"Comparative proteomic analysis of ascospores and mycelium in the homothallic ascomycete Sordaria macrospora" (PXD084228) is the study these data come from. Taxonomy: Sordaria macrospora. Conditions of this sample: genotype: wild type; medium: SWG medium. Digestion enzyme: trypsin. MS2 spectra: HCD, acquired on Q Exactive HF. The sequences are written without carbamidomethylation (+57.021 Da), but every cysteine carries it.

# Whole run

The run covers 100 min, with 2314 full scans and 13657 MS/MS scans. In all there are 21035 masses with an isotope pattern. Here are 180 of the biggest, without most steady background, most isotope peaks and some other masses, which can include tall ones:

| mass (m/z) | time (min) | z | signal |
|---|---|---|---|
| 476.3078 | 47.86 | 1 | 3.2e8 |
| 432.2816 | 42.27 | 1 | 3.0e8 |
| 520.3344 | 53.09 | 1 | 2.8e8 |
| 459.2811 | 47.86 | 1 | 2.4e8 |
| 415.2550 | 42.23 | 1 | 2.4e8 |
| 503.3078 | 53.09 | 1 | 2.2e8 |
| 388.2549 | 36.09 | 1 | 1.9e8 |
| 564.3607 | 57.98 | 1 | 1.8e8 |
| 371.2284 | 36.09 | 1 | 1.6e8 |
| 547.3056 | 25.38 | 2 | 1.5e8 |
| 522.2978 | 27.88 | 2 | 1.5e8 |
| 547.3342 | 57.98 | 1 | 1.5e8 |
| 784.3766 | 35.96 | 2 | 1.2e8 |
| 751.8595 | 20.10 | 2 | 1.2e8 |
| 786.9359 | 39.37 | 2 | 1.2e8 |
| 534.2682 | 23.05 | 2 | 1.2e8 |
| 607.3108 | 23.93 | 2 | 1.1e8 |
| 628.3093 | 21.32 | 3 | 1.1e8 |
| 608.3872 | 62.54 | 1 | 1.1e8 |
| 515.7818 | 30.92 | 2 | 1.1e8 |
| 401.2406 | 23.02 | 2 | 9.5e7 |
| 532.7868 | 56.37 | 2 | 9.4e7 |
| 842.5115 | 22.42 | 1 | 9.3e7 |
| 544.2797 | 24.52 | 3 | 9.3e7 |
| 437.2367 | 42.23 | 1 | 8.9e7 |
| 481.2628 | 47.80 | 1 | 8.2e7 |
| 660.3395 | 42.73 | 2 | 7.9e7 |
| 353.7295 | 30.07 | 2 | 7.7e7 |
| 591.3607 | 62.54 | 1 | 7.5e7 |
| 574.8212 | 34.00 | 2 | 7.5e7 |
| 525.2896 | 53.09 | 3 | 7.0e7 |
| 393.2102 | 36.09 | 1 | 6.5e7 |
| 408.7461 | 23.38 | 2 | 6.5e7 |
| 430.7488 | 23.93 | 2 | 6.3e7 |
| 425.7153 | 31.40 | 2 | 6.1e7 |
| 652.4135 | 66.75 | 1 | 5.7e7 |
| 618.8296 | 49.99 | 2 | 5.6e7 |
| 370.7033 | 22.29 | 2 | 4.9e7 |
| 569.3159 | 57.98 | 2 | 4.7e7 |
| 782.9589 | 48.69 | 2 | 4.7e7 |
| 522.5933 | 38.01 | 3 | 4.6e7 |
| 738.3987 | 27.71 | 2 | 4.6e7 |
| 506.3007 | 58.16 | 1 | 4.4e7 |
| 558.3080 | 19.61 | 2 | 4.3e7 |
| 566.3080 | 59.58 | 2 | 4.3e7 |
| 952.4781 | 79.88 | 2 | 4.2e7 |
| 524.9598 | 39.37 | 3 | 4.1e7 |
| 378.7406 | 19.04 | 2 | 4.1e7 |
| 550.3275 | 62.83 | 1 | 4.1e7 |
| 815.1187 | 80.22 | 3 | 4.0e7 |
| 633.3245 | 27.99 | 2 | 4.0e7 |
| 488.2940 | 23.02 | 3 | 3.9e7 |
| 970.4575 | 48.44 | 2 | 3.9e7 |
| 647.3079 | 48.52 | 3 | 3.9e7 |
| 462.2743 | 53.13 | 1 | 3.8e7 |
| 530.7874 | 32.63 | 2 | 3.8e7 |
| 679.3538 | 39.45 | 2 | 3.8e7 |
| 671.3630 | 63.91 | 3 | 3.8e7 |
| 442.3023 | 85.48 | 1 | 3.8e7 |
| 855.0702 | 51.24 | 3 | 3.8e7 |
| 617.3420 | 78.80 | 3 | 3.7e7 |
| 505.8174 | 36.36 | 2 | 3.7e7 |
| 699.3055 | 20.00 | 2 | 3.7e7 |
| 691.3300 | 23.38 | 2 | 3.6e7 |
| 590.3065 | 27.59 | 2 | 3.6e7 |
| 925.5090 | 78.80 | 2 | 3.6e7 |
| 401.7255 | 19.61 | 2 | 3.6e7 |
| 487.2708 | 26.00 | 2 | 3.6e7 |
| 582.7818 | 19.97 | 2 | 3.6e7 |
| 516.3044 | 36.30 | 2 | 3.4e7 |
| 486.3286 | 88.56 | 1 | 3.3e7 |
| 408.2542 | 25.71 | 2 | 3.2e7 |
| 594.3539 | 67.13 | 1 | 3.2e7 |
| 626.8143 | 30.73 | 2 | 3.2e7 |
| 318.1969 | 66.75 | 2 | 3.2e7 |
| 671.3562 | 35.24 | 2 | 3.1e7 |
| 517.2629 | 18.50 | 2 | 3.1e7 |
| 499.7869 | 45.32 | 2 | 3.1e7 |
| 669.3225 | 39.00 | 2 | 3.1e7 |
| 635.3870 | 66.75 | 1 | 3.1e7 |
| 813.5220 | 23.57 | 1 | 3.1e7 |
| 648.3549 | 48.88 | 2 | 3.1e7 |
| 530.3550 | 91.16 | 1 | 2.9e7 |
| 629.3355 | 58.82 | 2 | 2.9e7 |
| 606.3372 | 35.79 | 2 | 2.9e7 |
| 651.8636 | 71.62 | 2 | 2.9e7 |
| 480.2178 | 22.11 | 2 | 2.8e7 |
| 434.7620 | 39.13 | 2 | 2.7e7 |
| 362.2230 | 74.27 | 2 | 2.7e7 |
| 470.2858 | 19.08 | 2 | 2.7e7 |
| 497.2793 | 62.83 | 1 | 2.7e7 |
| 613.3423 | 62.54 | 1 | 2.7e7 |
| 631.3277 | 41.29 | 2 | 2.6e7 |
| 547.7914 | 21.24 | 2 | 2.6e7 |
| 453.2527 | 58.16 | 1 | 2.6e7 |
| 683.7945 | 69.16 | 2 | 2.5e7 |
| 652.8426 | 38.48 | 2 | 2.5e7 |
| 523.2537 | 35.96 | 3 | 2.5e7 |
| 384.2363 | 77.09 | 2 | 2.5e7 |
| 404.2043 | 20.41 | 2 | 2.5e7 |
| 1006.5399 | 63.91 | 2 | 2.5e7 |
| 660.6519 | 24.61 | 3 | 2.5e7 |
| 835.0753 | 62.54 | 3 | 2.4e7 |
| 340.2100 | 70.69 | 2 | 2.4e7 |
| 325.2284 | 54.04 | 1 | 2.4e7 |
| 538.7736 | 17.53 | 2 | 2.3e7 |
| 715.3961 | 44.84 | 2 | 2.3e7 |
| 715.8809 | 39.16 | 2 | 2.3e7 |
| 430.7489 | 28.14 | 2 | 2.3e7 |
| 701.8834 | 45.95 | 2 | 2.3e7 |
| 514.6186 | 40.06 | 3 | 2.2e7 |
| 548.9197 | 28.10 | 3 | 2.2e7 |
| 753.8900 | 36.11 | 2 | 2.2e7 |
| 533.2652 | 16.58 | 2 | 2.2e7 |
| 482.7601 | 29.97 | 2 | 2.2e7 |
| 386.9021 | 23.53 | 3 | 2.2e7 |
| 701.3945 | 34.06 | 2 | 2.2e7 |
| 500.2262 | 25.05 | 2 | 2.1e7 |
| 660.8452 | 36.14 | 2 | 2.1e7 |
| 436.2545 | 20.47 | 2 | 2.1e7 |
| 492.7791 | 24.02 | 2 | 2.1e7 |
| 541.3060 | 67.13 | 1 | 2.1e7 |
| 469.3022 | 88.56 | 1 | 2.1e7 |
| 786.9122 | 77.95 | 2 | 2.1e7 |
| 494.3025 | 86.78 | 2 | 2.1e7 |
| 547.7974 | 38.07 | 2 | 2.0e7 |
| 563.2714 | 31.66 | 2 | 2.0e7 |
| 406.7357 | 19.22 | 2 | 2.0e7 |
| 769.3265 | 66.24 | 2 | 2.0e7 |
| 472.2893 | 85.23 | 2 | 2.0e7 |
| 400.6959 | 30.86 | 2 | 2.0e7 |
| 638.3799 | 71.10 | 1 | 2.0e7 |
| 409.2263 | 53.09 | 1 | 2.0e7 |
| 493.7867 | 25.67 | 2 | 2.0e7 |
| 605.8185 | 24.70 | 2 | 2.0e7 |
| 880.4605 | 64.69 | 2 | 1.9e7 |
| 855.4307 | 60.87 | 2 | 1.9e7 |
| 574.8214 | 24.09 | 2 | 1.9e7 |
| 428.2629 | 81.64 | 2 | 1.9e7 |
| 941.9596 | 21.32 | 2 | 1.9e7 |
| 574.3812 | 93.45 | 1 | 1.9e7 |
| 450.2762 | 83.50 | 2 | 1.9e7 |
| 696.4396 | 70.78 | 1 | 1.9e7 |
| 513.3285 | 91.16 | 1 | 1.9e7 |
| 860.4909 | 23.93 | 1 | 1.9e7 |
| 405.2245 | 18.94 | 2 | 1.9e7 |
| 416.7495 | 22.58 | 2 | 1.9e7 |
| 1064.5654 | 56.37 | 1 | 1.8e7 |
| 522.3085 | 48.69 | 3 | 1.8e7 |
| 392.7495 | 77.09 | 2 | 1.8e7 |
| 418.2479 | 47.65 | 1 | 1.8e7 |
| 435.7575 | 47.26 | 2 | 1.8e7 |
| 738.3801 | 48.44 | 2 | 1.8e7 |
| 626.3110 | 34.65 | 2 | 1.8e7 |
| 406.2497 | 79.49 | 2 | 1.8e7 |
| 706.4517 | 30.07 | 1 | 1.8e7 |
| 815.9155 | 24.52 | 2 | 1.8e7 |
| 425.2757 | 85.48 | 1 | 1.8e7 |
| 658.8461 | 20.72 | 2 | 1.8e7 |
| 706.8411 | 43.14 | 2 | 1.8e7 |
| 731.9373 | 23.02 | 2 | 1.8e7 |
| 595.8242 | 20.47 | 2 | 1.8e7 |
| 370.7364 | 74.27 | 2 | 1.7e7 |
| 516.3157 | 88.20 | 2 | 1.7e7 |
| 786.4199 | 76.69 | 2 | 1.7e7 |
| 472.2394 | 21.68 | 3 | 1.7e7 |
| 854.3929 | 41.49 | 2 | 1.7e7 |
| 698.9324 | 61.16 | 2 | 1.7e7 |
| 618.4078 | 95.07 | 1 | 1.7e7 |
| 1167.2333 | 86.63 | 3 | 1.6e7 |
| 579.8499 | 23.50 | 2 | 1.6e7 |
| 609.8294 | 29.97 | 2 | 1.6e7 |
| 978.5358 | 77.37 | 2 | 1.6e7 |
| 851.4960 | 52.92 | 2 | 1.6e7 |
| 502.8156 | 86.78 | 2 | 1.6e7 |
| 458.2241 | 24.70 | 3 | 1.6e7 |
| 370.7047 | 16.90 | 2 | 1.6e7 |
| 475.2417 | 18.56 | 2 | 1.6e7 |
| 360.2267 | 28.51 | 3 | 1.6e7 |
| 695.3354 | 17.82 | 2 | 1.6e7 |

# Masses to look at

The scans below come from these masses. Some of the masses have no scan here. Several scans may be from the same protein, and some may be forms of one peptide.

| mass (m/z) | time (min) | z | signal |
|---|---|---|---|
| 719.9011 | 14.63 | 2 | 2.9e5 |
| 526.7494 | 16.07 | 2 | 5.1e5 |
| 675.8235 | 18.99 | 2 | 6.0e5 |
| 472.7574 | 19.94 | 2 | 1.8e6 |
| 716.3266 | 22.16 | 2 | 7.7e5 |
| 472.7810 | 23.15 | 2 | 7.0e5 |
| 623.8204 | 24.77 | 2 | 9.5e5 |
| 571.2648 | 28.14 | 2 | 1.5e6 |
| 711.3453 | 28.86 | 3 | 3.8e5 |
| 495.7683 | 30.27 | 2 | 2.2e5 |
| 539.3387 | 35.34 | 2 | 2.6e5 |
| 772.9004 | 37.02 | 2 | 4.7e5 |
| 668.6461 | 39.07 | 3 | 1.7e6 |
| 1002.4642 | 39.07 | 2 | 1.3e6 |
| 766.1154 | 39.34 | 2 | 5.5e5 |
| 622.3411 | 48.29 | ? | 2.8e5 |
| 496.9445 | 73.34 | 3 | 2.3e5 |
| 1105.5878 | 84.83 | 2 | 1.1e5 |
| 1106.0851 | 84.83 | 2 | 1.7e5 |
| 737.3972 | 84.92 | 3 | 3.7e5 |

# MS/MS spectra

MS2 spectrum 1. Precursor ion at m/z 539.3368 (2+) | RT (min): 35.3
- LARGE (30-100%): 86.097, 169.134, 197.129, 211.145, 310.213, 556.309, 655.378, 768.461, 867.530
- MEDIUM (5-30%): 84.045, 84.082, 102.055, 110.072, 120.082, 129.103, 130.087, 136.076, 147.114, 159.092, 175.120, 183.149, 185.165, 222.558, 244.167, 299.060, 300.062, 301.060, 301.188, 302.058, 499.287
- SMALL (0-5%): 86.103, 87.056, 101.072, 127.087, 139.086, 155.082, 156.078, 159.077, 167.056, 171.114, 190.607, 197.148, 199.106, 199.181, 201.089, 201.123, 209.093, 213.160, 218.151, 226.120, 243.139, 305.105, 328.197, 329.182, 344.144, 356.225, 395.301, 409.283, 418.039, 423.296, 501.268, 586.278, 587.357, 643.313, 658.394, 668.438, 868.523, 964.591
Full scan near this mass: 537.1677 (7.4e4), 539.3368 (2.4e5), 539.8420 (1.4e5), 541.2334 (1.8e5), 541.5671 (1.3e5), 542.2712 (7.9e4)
Fragment matches: 86.10 imm L/I, 169.13 internal PV-CO, 655.38 y7, 768.46 y8, 197.13 internal PV, 556.31 y6, 211.15 b2, 310.21 b3, 867.53 y9, 183.15 a2, 129.10 y1-H2O, 84.08 imm K-NH3, 147.11 y1, 185.17 internal VI-CO, 499.29 y5, 301.19 y3, 130.09 y1-NH3, 244.17 y2, 213.16 internal VI, 964.59 y10, 159.08 internal TG, 423.30 b4, 171.11 internal PT-CO, 155.08 internal GP, 409.28 internal PVIV, 127.09 internal GP-CO, 395.30 a4, 199.11 internal PT, 328.20 y7++
Assignment: LPVIVGPTGPK
Estimated confidence: very strong
Protein: serine C-palmitoyltransferase (SMACR_05919, A0A8S8ZU23)

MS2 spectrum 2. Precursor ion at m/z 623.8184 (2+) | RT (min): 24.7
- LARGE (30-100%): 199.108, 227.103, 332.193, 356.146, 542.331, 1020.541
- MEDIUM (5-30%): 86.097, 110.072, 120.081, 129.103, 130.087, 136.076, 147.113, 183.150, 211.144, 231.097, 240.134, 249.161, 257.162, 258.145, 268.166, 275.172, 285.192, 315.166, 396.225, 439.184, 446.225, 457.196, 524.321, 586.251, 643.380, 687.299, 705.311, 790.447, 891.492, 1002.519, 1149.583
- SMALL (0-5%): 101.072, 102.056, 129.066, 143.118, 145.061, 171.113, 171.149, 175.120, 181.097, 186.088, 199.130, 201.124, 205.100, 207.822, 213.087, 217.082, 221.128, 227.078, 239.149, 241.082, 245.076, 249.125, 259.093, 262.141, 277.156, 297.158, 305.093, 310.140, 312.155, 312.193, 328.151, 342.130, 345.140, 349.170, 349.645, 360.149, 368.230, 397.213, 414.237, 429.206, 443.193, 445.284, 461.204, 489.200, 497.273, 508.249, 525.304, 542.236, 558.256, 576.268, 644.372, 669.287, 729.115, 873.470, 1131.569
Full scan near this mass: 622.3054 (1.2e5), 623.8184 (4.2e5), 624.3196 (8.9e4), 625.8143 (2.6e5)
Fragment matches: 199.11 a2, 542.33 y5, 227.10 b2, 332.19 y3, 356.15 b3, 1020.54 y9, 129.10 y1-H2O, 891.49 y8, 147.11 y1, 643.38 y6, 1149.58 y10, 790.45 y7, 86.10 imm L/I, 183.15 internal PI-CO, 258.15 y2-NH3, 396.23 internal PIGQ, 120.08 imm F, 457.20 b4, 439.18 b4-H2O, 687.30 b6-H2O, 130.09 y1-NH3, 211.14 internal PI, 268.17 internal PIG, 705.31 b6, 315.17 y3-NH3, 275.17 y2, 586.25 b5-H2O, 231.10 internal ET, 257.16 y2-H2O, 186.09 internal GQ, 259.09 internal EE, 102.06 imm E, 328.15 a3, 1131.57 y10-H2O, 213.09 internal ET-H2O, 249.13 internal TF, 101.07 imm Q, 241.08 internal EE-H2O, 525.30 y5-NH3, 143.12 internal IG-CO, 221.13 internal TF-CO, 312.19 internal TPI, 171.11 internal IG
Assignment: PEETFTPIGQK
Estimated confidence: very strong
Protein: Zinc finger ZPR1-type domain-containing protein (SMACR_06257, A0A8S8ZHM8)

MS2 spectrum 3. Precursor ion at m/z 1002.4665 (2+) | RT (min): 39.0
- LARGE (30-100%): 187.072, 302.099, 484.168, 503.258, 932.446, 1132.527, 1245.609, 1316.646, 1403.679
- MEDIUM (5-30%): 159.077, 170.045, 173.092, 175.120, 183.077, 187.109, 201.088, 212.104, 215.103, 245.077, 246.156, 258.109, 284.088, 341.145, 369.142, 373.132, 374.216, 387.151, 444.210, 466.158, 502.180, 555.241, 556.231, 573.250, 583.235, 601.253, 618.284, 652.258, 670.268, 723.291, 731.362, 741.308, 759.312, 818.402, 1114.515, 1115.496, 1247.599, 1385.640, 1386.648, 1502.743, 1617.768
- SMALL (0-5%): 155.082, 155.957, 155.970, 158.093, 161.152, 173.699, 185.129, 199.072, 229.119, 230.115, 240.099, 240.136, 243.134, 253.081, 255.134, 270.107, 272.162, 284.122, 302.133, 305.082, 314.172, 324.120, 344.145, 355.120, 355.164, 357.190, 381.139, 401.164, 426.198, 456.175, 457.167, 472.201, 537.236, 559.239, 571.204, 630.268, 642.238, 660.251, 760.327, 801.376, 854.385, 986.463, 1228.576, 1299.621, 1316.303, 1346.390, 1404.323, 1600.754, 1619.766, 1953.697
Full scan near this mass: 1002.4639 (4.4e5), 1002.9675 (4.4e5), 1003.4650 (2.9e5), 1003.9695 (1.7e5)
Fragment matches: 1403.68 y13, 1132.53 y10, 1245.61 y11, 1316.65 y12, 302.10 internal GED, 932.45 y8, 503.26 y4, 187.07 internal GE, 484.17 b5-H2O, 818.40 y7, 284.09 internal GED-H2O, 618.28 y5, 374.22 y3, 583.24 b6-H2O, 183.08 b2-H2O, 1502.74 y14, 258.11 b3, 1617.77 y15, 175.12 y1, 187.11 internal VS, 1386.65 b14, 246.16 y2, 369.14 b4-H2O, 502.18 b5, 731.36 y6, 245.08 internal ED, 1115.50 y10-NH3, 670.27 b7-H2O, 601.25 b6, 1114.52 y10-H2O, 741.31 b8-H2O, 159.08 internal SA, 215.10 internal DV, 573.25 a6, 173.09 a2, 387.15 b4, 201.09 b2, 759.31 b8, 1228.58 y11-NH3, 284.12 internal DVS-H2O, 986.46 y9-NH3, 302.13 internal DVS, 344.15 internal EDV, 854.39 b9-H2O, 1299.62 y12-NH3, 314.17 internal ALE, 1600.75 y15-NH3, 272.16 internal SAL, 243.13 internal LE, 240.10 b3-H2O, 158.09 y1-NH3, 801.38 y7-NH3, 185.13 internal AL, 229.12 internal LD, 230.12 a3, 357.19 y3-NH3
Assignment: EAGEDVSALEANSLDEQAR
Estimated confidence: very strong
Protein: arginine--tRNA ligase (SMACR_08028, A0A8S8ZRE2)

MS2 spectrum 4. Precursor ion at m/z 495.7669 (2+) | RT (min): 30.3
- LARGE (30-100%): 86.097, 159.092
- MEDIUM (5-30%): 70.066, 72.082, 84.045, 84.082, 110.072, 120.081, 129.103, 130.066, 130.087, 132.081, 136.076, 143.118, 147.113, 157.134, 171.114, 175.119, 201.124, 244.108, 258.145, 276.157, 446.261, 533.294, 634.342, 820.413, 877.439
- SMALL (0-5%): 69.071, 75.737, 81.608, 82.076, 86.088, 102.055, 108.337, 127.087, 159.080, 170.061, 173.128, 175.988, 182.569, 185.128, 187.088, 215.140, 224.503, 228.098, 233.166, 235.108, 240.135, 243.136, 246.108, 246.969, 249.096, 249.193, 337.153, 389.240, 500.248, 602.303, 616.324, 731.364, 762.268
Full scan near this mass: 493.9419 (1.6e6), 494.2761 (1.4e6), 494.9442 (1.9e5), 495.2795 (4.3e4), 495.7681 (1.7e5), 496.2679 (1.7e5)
Fragment matches: 86.10 imm L/I, 159.09 imm W, 634.34 y6, 877.44 y8, 533.29 y5, 129.10 y1-H2O, 171.11 b2, 84.08 imm K-NH3, 143.12 a2, 147.11 y1, 820.41 y7, 446.26 y4, 258.15 y2-H2O, 130.09 y1-NH3, 276.16 y2, 84.05 imm E-H2O, 244.11 internal GW, 102.06 imm E, 215.14 internal LE-CO, 389.24 y3, 243.14 internal LE, 616.32 y6-H2O, 246.11 internal TSG, 602.30 b6, 228.10 internal TSG-H2O
Assignment: LGWTSGLEK
Estimated confidence: very strong
Protein: arginine--tRNA ligase (SMACR_08028, A0A8S8ZRE2)

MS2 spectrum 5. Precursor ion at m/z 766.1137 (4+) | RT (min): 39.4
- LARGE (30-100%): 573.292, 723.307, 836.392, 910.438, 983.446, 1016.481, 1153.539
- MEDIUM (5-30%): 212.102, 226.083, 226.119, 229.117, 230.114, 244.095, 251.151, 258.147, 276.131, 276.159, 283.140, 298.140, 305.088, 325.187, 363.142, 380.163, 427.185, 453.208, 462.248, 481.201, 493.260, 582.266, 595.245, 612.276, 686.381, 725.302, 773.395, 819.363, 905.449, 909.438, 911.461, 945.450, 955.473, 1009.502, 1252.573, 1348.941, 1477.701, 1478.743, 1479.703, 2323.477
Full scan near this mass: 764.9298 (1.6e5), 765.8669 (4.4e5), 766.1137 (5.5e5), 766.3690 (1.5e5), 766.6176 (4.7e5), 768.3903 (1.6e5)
Fragment matches: 573.29 y5, 723.31 b6, 836.39 b7, 1153.54 y11, 1016.48 y10, 983.45 b8, 1477.70 y15, 226.12 internal PGA, 258.15 y2-H2O, 945.45 y9, 230.11 internal QT, 229.12 internal DL, 276.13 internal FQ, 325.19 internal PGAV, 773.40 y7, 276.16 y2, 298.14 internal PAE, 595.25 b5, 481.20 b4, 453.21 a4, 1252.57 b11-NH3, 819.36 b7-NH3, 212.10 internal NP, 251.15 internal LH, 462.25 internal PGAVH, 686.38 y6
Assignment: DDLHNQIFQTGAENPGAVHAGDSLPAEEK isolated at M+1
Estimated confidence: weak
Alternative assignments: DDLHNQIFQTGAEN[Deamidated]PGAVHAGDSLPAEEK (very weak); DDLHNQIFQ[Deamidated]TGAENPGAVHAGDSLPAEEK (very weak)
Deamidation and a 13C precursor both add about 1 Da.
Protein: Zinc finger ZPR1-type domain-containing protein (SMACR_06257, A0A8S8ZHM8)

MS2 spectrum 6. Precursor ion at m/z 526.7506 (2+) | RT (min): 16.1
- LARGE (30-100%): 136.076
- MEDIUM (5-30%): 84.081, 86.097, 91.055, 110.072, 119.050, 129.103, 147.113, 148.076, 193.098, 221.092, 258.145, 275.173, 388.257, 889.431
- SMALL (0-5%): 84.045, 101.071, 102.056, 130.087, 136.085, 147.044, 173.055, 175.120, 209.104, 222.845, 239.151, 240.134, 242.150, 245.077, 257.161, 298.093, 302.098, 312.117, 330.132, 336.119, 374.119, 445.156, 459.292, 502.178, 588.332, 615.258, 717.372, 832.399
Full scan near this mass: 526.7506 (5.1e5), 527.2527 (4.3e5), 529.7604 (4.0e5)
Fragment matches: 136.08 imm Y, 889.43 y8, 86.10 imm L/I, 129.10 y1-H2O, 193.10 a2, 147.11 y1, 258.15 y2-NH3, 275.17 y2, 388.26 y3, 221.09 b2, 84.08 imm K-NH3, 588.33 y5, 257.16 y2-H2O, 459.29 y4, 130.09 y1-NH3, 245.08 internal DE, 336.12 b3, 832.40 y7, 717.37 y6, 330.13 internal EEA, 173.06 internal GD, 242.15 internal LQ, 445.16 internal DEEA, 101.07 imm Q, 84.05 imm E-H2O, 302.10 internal GDE, 374.12 internal DEE, 312.12 internal EEA-H2O, 102.06 imm E
Assignment: YGDEEALQK
Estimated confidence: very strong
Protein: arginine--tRNA ligase (SMACR_08028, A0A8S8ZRE2)

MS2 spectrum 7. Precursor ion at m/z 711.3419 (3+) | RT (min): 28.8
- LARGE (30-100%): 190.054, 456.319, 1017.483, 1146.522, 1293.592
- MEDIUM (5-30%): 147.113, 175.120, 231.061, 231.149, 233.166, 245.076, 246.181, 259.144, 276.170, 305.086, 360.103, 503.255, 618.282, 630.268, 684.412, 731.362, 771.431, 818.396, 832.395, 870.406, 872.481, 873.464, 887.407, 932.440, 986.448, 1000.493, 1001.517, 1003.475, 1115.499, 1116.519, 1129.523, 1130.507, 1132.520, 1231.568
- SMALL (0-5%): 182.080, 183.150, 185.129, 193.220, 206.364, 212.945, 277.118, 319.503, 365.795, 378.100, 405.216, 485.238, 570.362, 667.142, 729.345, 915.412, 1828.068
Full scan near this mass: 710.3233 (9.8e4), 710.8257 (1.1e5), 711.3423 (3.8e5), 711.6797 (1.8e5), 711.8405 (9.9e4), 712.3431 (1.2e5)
Relative to scan 3, the neutral mass is about 128.09 Da heavier. Recurring here: that scan's y1, y4, y5, y6, y7, y8 and y10. Shifted by that mass: that scan's b5 to 630.27 (b6 here), b6 to 729.35 (b7 here), b8 to 887.41 (b9 here).
Fragment matches: 887.41 b9, 932.44 y8, 618.28 y5, 503.26 y4, 731.36 y6, 818.40 y7, 1003.48 y9, 1000.49 b10, 175.12 y1, 1132.52 y10, 630.27 b6, 986.45 y9-NH3, 1129.52 b11, 1115.50 y10-NH3, 729.35 b7, 915.41 y8-NH3
Assignment: KEAGEDVSALEANSLDEQAR
Estimated confidence: very strong
Protein: arginine--tRNA ligase (SMACR_08028, A0A8S8ZRE2)

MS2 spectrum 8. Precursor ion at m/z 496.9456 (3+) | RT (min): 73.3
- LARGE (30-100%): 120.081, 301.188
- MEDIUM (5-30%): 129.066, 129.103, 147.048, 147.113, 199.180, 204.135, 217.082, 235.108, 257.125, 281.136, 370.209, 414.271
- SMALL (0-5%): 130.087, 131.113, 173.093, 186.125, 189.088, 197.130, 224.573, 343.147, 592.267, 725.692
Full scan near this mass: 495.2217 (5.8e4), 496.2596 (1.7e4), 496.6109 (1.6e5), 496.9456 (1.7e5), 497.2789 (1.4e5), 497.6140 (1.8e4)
Fragment matches: 301.19 y3, 120.08 imm F, 204.14 y2, 257.13 b3, 147.11 y1, 414.27 y4, 129.07 b2, 129.10 y1-H2O, 235.11 internal FS, 370.21 b4, 217.08 internal SE, 186.13 y2-H2O, 189.09 internal SE-CO, 130.09 y1-NH3
Assignment: GAQLIDFSELIPGK isolated at M+1
Estimated confidence: very strong
Protein: arginine--tRNA ligase (SMACR_08028, A0A8S8ZRE2)

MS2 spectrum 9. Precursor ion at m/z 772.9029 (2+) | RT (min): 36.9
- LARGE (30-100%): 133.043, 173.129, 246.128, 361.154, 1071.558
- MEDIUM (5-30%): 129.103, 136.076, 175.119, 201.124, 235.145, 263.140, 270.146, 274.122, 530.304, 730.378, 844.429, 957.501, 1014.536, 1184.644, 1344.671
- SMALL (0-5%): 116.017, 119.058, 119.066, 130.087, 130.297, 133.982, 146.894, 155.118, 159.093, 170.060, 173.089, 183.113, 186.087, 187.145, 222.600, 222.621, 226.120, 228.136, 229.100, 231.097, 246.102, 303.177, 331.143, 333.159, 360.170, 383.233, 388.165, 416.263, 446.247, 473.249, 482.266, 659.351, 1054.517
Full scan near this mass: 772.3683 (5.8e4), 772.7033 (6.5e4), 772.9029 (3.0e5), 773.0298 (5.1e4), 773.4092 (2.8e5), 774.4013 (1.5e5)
Fragment matches: 1071.56 y10, 173.13 a2, 246.13 internal CI-CO, 133.04 imm C(cam), 361.15 b3, 1184.64 y11, 1014.54 y9, 844.43 y7, 201.12 b2, 1344.67 y12, 175.12 y1, 530.30 y4, 274.12 internal CI, 730.38 y6, 957.50 y8, 303.18 y2, 331.14 internal CIG, 659.35 y5, 228.14 internal IN, 183.11 b2-H2O, 388.17 internal CIGG, 416.26 y3, 1054.52 y10-NH3, 186.09 internal NA, 333.16 a3
Assignment: TVCIGGINAENLQR
Estimated confidence: very strong
Protein: Thiamine phosphate synthase/TenI domain-containing protein (SMACR_02265, A0A8S8ZJF8)

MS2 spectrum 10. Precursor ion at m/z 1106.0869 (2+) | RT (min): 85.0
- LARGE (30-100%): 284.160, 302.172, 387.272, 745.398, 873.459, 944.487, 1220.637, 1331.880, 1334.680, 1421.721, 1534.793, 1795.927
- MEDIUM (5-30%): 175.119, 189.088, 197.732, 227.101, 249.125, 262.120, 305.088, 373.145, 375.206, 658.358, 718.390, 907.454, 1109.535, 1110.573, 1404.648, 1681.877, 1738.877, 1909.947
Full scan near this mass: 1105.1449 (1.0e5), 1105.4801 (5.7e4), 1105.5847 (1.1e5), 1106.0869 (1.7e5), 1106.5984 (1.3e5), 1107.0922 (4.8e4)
Fragment matches: 284.16 b3-H2O, 1421.72 y13, 1795.93 y17, 944.49 y9, 873.46 y8, 1534.79 y14, 745.40 y6, 1334.68 y12, 387.27 y3, 1220.64 y11, 302.17 b3, 175.12 y1, 1738.88 y16, 189.09 b2, 262.12 internal GGF, 658.36 b7-H2O, 375.21 internal IGGF, 1681.88 y15
Assignment: STIIGGFLSNLYAGAGWDVIR isolated at M+1
Estimated confidence: very strong
Protein: arginine--tRNA ligase (SMACR_08028, A0A8S8ZRE2)

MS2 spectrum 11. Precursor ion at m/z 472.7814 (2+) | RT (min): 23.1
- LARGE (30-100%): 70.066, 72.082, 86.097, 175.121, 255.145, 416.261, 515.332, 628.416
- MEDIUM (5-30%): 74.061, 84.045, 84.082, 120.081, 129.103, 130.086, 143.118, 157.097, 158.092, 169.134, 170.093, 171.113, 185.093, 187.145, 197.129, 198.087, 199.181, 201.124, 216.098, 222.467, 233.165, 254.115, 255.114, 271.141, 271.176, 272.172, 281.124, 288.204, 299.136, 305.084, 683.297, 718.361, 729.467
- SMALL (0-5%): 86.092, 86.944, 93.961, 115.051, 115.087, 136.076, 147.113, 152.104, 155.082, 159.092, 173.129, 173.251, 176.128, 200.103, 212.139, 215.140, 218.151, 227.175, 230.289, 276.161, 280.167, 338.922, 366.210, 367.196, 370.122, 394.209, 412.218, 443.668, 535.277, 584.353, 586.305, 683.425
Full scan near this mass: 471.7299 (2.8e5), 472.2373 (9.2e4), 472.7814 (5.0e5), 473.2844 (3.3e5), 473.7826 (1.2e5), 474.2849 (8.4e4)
Fragment matches: 515.33 y4, 86.10 imm L/I, 628.42 y5, 175.12 y1, 416.26 y3, 72.08 imm V, 299.14 b4-H2O, 729.47 y6, 74.06 imm T, 187.15 internal TI-CO, 84.05 imm Q-NH3, 197.13 internal TI-H2O, 198.09 b3-H2O, 158.09 y1-NH3, 216.10 b3, 271.18 y2-NH3, 288.20 y2, 215.14 internal TI, 412.22 b5-H2O, 115.05 b2
Assignment: GGTTIVQLR
Estimated confidence: very strong
Protein: Thiamine phosphate synthase/TenI domain-containing protein (SMACR_02265, A0A8S8ZJF8)

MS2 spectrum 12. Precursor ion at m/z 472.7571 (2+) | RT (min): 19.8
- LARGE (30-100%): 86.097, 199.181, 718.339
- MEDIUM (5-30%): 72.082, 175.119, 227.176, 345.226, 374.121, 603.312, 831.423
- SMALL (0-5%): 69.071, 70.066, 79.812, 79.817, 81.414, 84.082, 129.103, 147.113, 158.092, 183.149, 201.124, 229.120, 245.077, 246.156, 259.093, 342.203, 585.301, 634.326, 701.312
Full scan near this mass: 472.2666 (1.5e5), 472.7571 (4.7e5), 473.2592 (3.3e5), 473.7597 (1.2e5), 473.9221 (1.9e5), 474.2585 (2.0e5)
Fragment matches: 86.10 imm L/I, 718.34 y6, 199.18 a2, 831.42 y7, 603.31 y5, 175.12 y1, 72.08 imm V, 227.18 b2, 345.23 y3, 374.12 internal DEE, 245.08 internal DE, 246.16 y2, 229.12 internal LD, 342.20 b3, 585.30 y5-H2O, 201.12 internal LD-CO, 701.31 y6-NH3, 158.09 y1-NH3, 259.09 internal EE
Assignment: ILDEEVAR
Estimated confidence: very strong
Protein: Adenosylhomocysteinase (SMACR_03032, A0A8S8ZTV9)

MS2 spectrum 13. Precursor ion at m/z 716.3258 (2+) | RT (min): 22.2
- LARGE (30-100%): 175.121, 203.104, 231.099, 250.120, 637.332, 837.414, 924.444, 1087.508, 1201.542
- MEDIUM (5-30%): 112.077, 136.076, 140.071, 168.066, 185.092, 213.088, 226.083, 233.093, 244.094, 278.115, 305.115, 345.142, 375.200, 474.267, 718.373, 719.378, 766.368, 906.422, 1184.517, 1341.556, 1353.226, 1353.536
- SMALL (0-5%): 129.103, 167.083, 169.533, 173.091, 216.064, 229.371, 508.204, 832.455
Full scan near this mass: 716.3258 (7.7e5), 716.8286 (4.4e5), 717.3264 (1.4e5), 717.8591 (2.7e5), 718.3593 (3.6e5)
Fragment matches: 924.44 y8, 203.10 a2, 231.10 b2, 1201.54 y10, 837.41 y7, 637.33 y5, 1087.51 y9, 175.12 y1, 250.12 internal NY-CO, 345.14 b3, 136.08 imm Y, 375.20 y3, 766.37 y6, 1184.52 y10-NH3, 474.27 y4, 278.12 internal NY, 226.08 internal EN-H2O, 244.09 internal EN, 213.09 b2-H2O, 508.20 b4
Assignment: TENYSAEYVAER
Estimated confidence: very strong
Protein: Zinc finger ZPR1-type domain-containing protein (SMACR_06257, A0A8S8ZHM8)

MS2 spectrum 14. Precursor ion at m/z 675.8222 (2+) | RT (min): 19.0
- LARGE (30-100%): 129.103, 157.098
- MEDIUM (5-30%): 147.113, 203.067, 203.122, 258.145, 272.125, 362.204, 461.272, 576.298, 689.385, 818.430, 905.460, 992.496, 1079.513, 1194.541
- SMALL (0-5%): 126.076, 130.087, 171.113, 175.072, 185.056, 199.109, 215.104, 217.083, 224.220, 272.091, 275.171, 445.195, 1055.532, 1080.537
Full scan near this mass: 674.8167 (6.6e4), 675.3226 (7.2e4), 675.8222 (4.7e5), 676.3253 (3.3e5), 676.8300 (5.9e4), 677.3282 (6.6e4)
Fragment matches: 129.10 a2, 157.10 b2, 362.20 y3, 905.46 y8, 461.27 y4, 689.39 y6, 992.50 y9, 1194.54 y11, 576.30 y5, 272.13 b3, 258.15 y2-NH3, 203.07 internal DS, 147.11 y1, 1079.51 y10, 818.43 y7, 175.07 internal SS, 445.20 internal SELD, 215.10 internal VD, 275.17 y2, 130.09 y1-NH3, 185.06 internal DS-H2O, 217.08 internal SE
Assignment: GVDSSSELDVSQK
Estimated confidence: very strong
Protein: Thiamine phosphate synthase/TenI domain-containing protein (SMACR_02265, A0A8S8ZJF8)

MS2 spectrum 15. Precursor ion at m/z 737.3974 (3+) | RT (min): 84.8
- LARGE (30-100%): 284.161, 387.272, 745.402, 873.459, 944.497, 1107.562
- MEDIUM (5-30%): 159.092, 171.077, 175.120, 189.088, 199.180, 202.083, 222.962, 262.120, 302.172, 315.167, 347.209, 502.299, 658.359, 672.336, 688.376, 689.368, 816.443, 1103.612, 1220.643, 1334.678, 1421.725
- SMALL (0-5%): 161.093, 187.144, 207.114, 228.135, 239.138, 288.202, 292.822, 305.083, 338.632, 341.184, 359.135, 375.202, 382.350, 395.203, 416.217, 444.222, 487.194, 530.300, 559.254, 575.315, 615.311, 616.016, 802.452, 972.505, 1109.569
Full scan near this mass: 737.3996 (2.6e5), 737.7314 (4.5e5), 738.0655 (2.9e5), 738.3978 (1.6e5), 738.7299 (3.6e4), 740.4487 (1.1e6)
Fragment matches: 873.46 y8, 944.50 y9, 284.16 b3-H2O, 745.40 y6, 1107.56 y10, 387.27 y3, 302.17 b3, 502.30 y4, 175.12 y1, 816.44 y7, 688.38 y5, 189.09 b2, 262.12 internal GGF, 1103.61 b11, 1220.64 y11, 171.08 b2-H2O, 159.09 imm W, 1421.73 y13, 202.08 internal SN, 1334.68 y12, 658.36 b7-H2O, 315.17 internal LSN, 161.09 a2, 375.20 internal IGGF, 228.14 internal NL, 288.20 y2, 359.14 internal GWD
Assignment: STIIGGFLSNLYAGAGWDVIR
Estimated confidence: very strong
Protein: arginine--tRNA ligase (SMACR_08028, A0A8S8ZRE2)

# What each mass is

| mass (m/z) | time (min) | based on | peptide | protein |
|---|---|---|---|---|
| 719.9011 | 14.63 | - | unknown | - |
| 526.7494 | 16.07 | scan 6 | YGDEEALQK | arginine--tRNA ligase (A0A8S8ZRE2) |
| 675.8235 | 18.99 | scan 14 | GVDSSSELDVSQK | Thiamine phosphate synthase/TenI domain-containing protein (A0A8S8ZJF8) |
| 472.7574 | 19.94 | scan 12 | ILDEEVAR | Adenosylhomocysteinase (A0A8S8ZTV9) |
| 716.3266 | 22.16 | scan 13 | TENYSAEYVAER | Zinc finger ZPR1-type domain-containing protein (A0A8S8ZHM8) |
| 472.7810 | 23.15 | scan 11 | GGTTIVQLR | Thiamine phosphate synthase/TenI domain-containing protein (A0A8S8ZJF8) |
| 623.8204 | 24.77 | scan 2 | PEETFTPIGQK | Zinc finger ZPR1-type domain-containing protein (A0A8S8ZHM8) |
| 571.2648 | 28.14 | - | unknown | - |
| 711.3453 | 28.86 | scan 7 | KEAGEDVSALEANSLDEQAR | arginine--tRNA ligase (A0A8S8ZRE2) |
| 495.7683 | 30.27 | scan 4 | LGWTSGLEK | arginine--tRNA ligase (A0A8S8ZRE2) |
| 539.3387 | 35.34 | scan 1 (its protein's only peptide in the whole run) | LPVIVGPTGPK | serine C-palmitoyltransferase (A0A8S8ZU23) (rests on one peptide) |
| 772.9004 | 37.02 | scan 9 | TVCIGGINAENLQR | Thiamine phosphate synthase/TenI domain-containing protein (A0A8S8ZJF8) |
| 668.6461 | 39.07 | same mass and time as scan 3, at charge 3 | EAGEDVSALEANSLDEQAR | arginine--tRNA ligase (A0A8S8ZRE2) |
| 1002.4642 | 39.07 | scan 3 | EAGEDVSALEANSLDEQAR | arginine--tRNA ligase (A0A8S8ZRE2) |
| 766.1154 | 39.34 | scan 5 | DDLHNQIFQTGAENPGAVHAGDSLPAEEK isolated at M+1 (uncertain) | Zinc finger ZPR1-type domain-containing protein (A0A8S8ZHM8) |
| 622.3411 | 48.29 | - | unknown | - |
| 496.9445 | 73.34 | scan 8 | GAQLIDFSELIPGK isolated at M+1 | arginine--tRNA ligase (A0A8S8ZRE2) |
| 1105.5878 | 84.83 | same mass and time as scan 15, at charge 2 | STIIGGFLSNLYAGAGWDVIR | arginine--tRNA ligase (A0A8S8ZRE2) |
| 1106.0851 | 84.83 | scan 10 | STIIGGFLSNLYAGAGWDVIR isolated at M+1 | arginine--tRNA ligase (A0A8S8ZRE2) |
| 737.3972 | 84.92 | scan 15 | STIIGGFLSNLYAGAGWDVIR | arginine--tRNA ligase (A0A8S8ZRE2) |

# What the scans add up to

- Scans 2, 5 and 13: 3 peptides of Zinc finger ZPR1-type domain-containing protein (SMACR_06257, A0A8S8ZHM8). These scans cover residues 81-91, 431-459 and 528-539 of its 541 residues.
- Scans 3, 4, 6, 7, 8, 10 and 15: 6 peptides of arginine--tRNA ligase (SMACR_08028, A0A8S8ZRE2). These scans cover residues 150-158, 268-288, 309-317, 345-364 and 435-448 of its 727 residues.
- Scans 9, 11 and 14: 3 peptides of Thiamine phosphate synthase/TenI domain-containing protein (SMACR_02265, A0A8S8ZJF8). These scans cover residues 36-44, 171-184 and 384-396 of its 523 residues.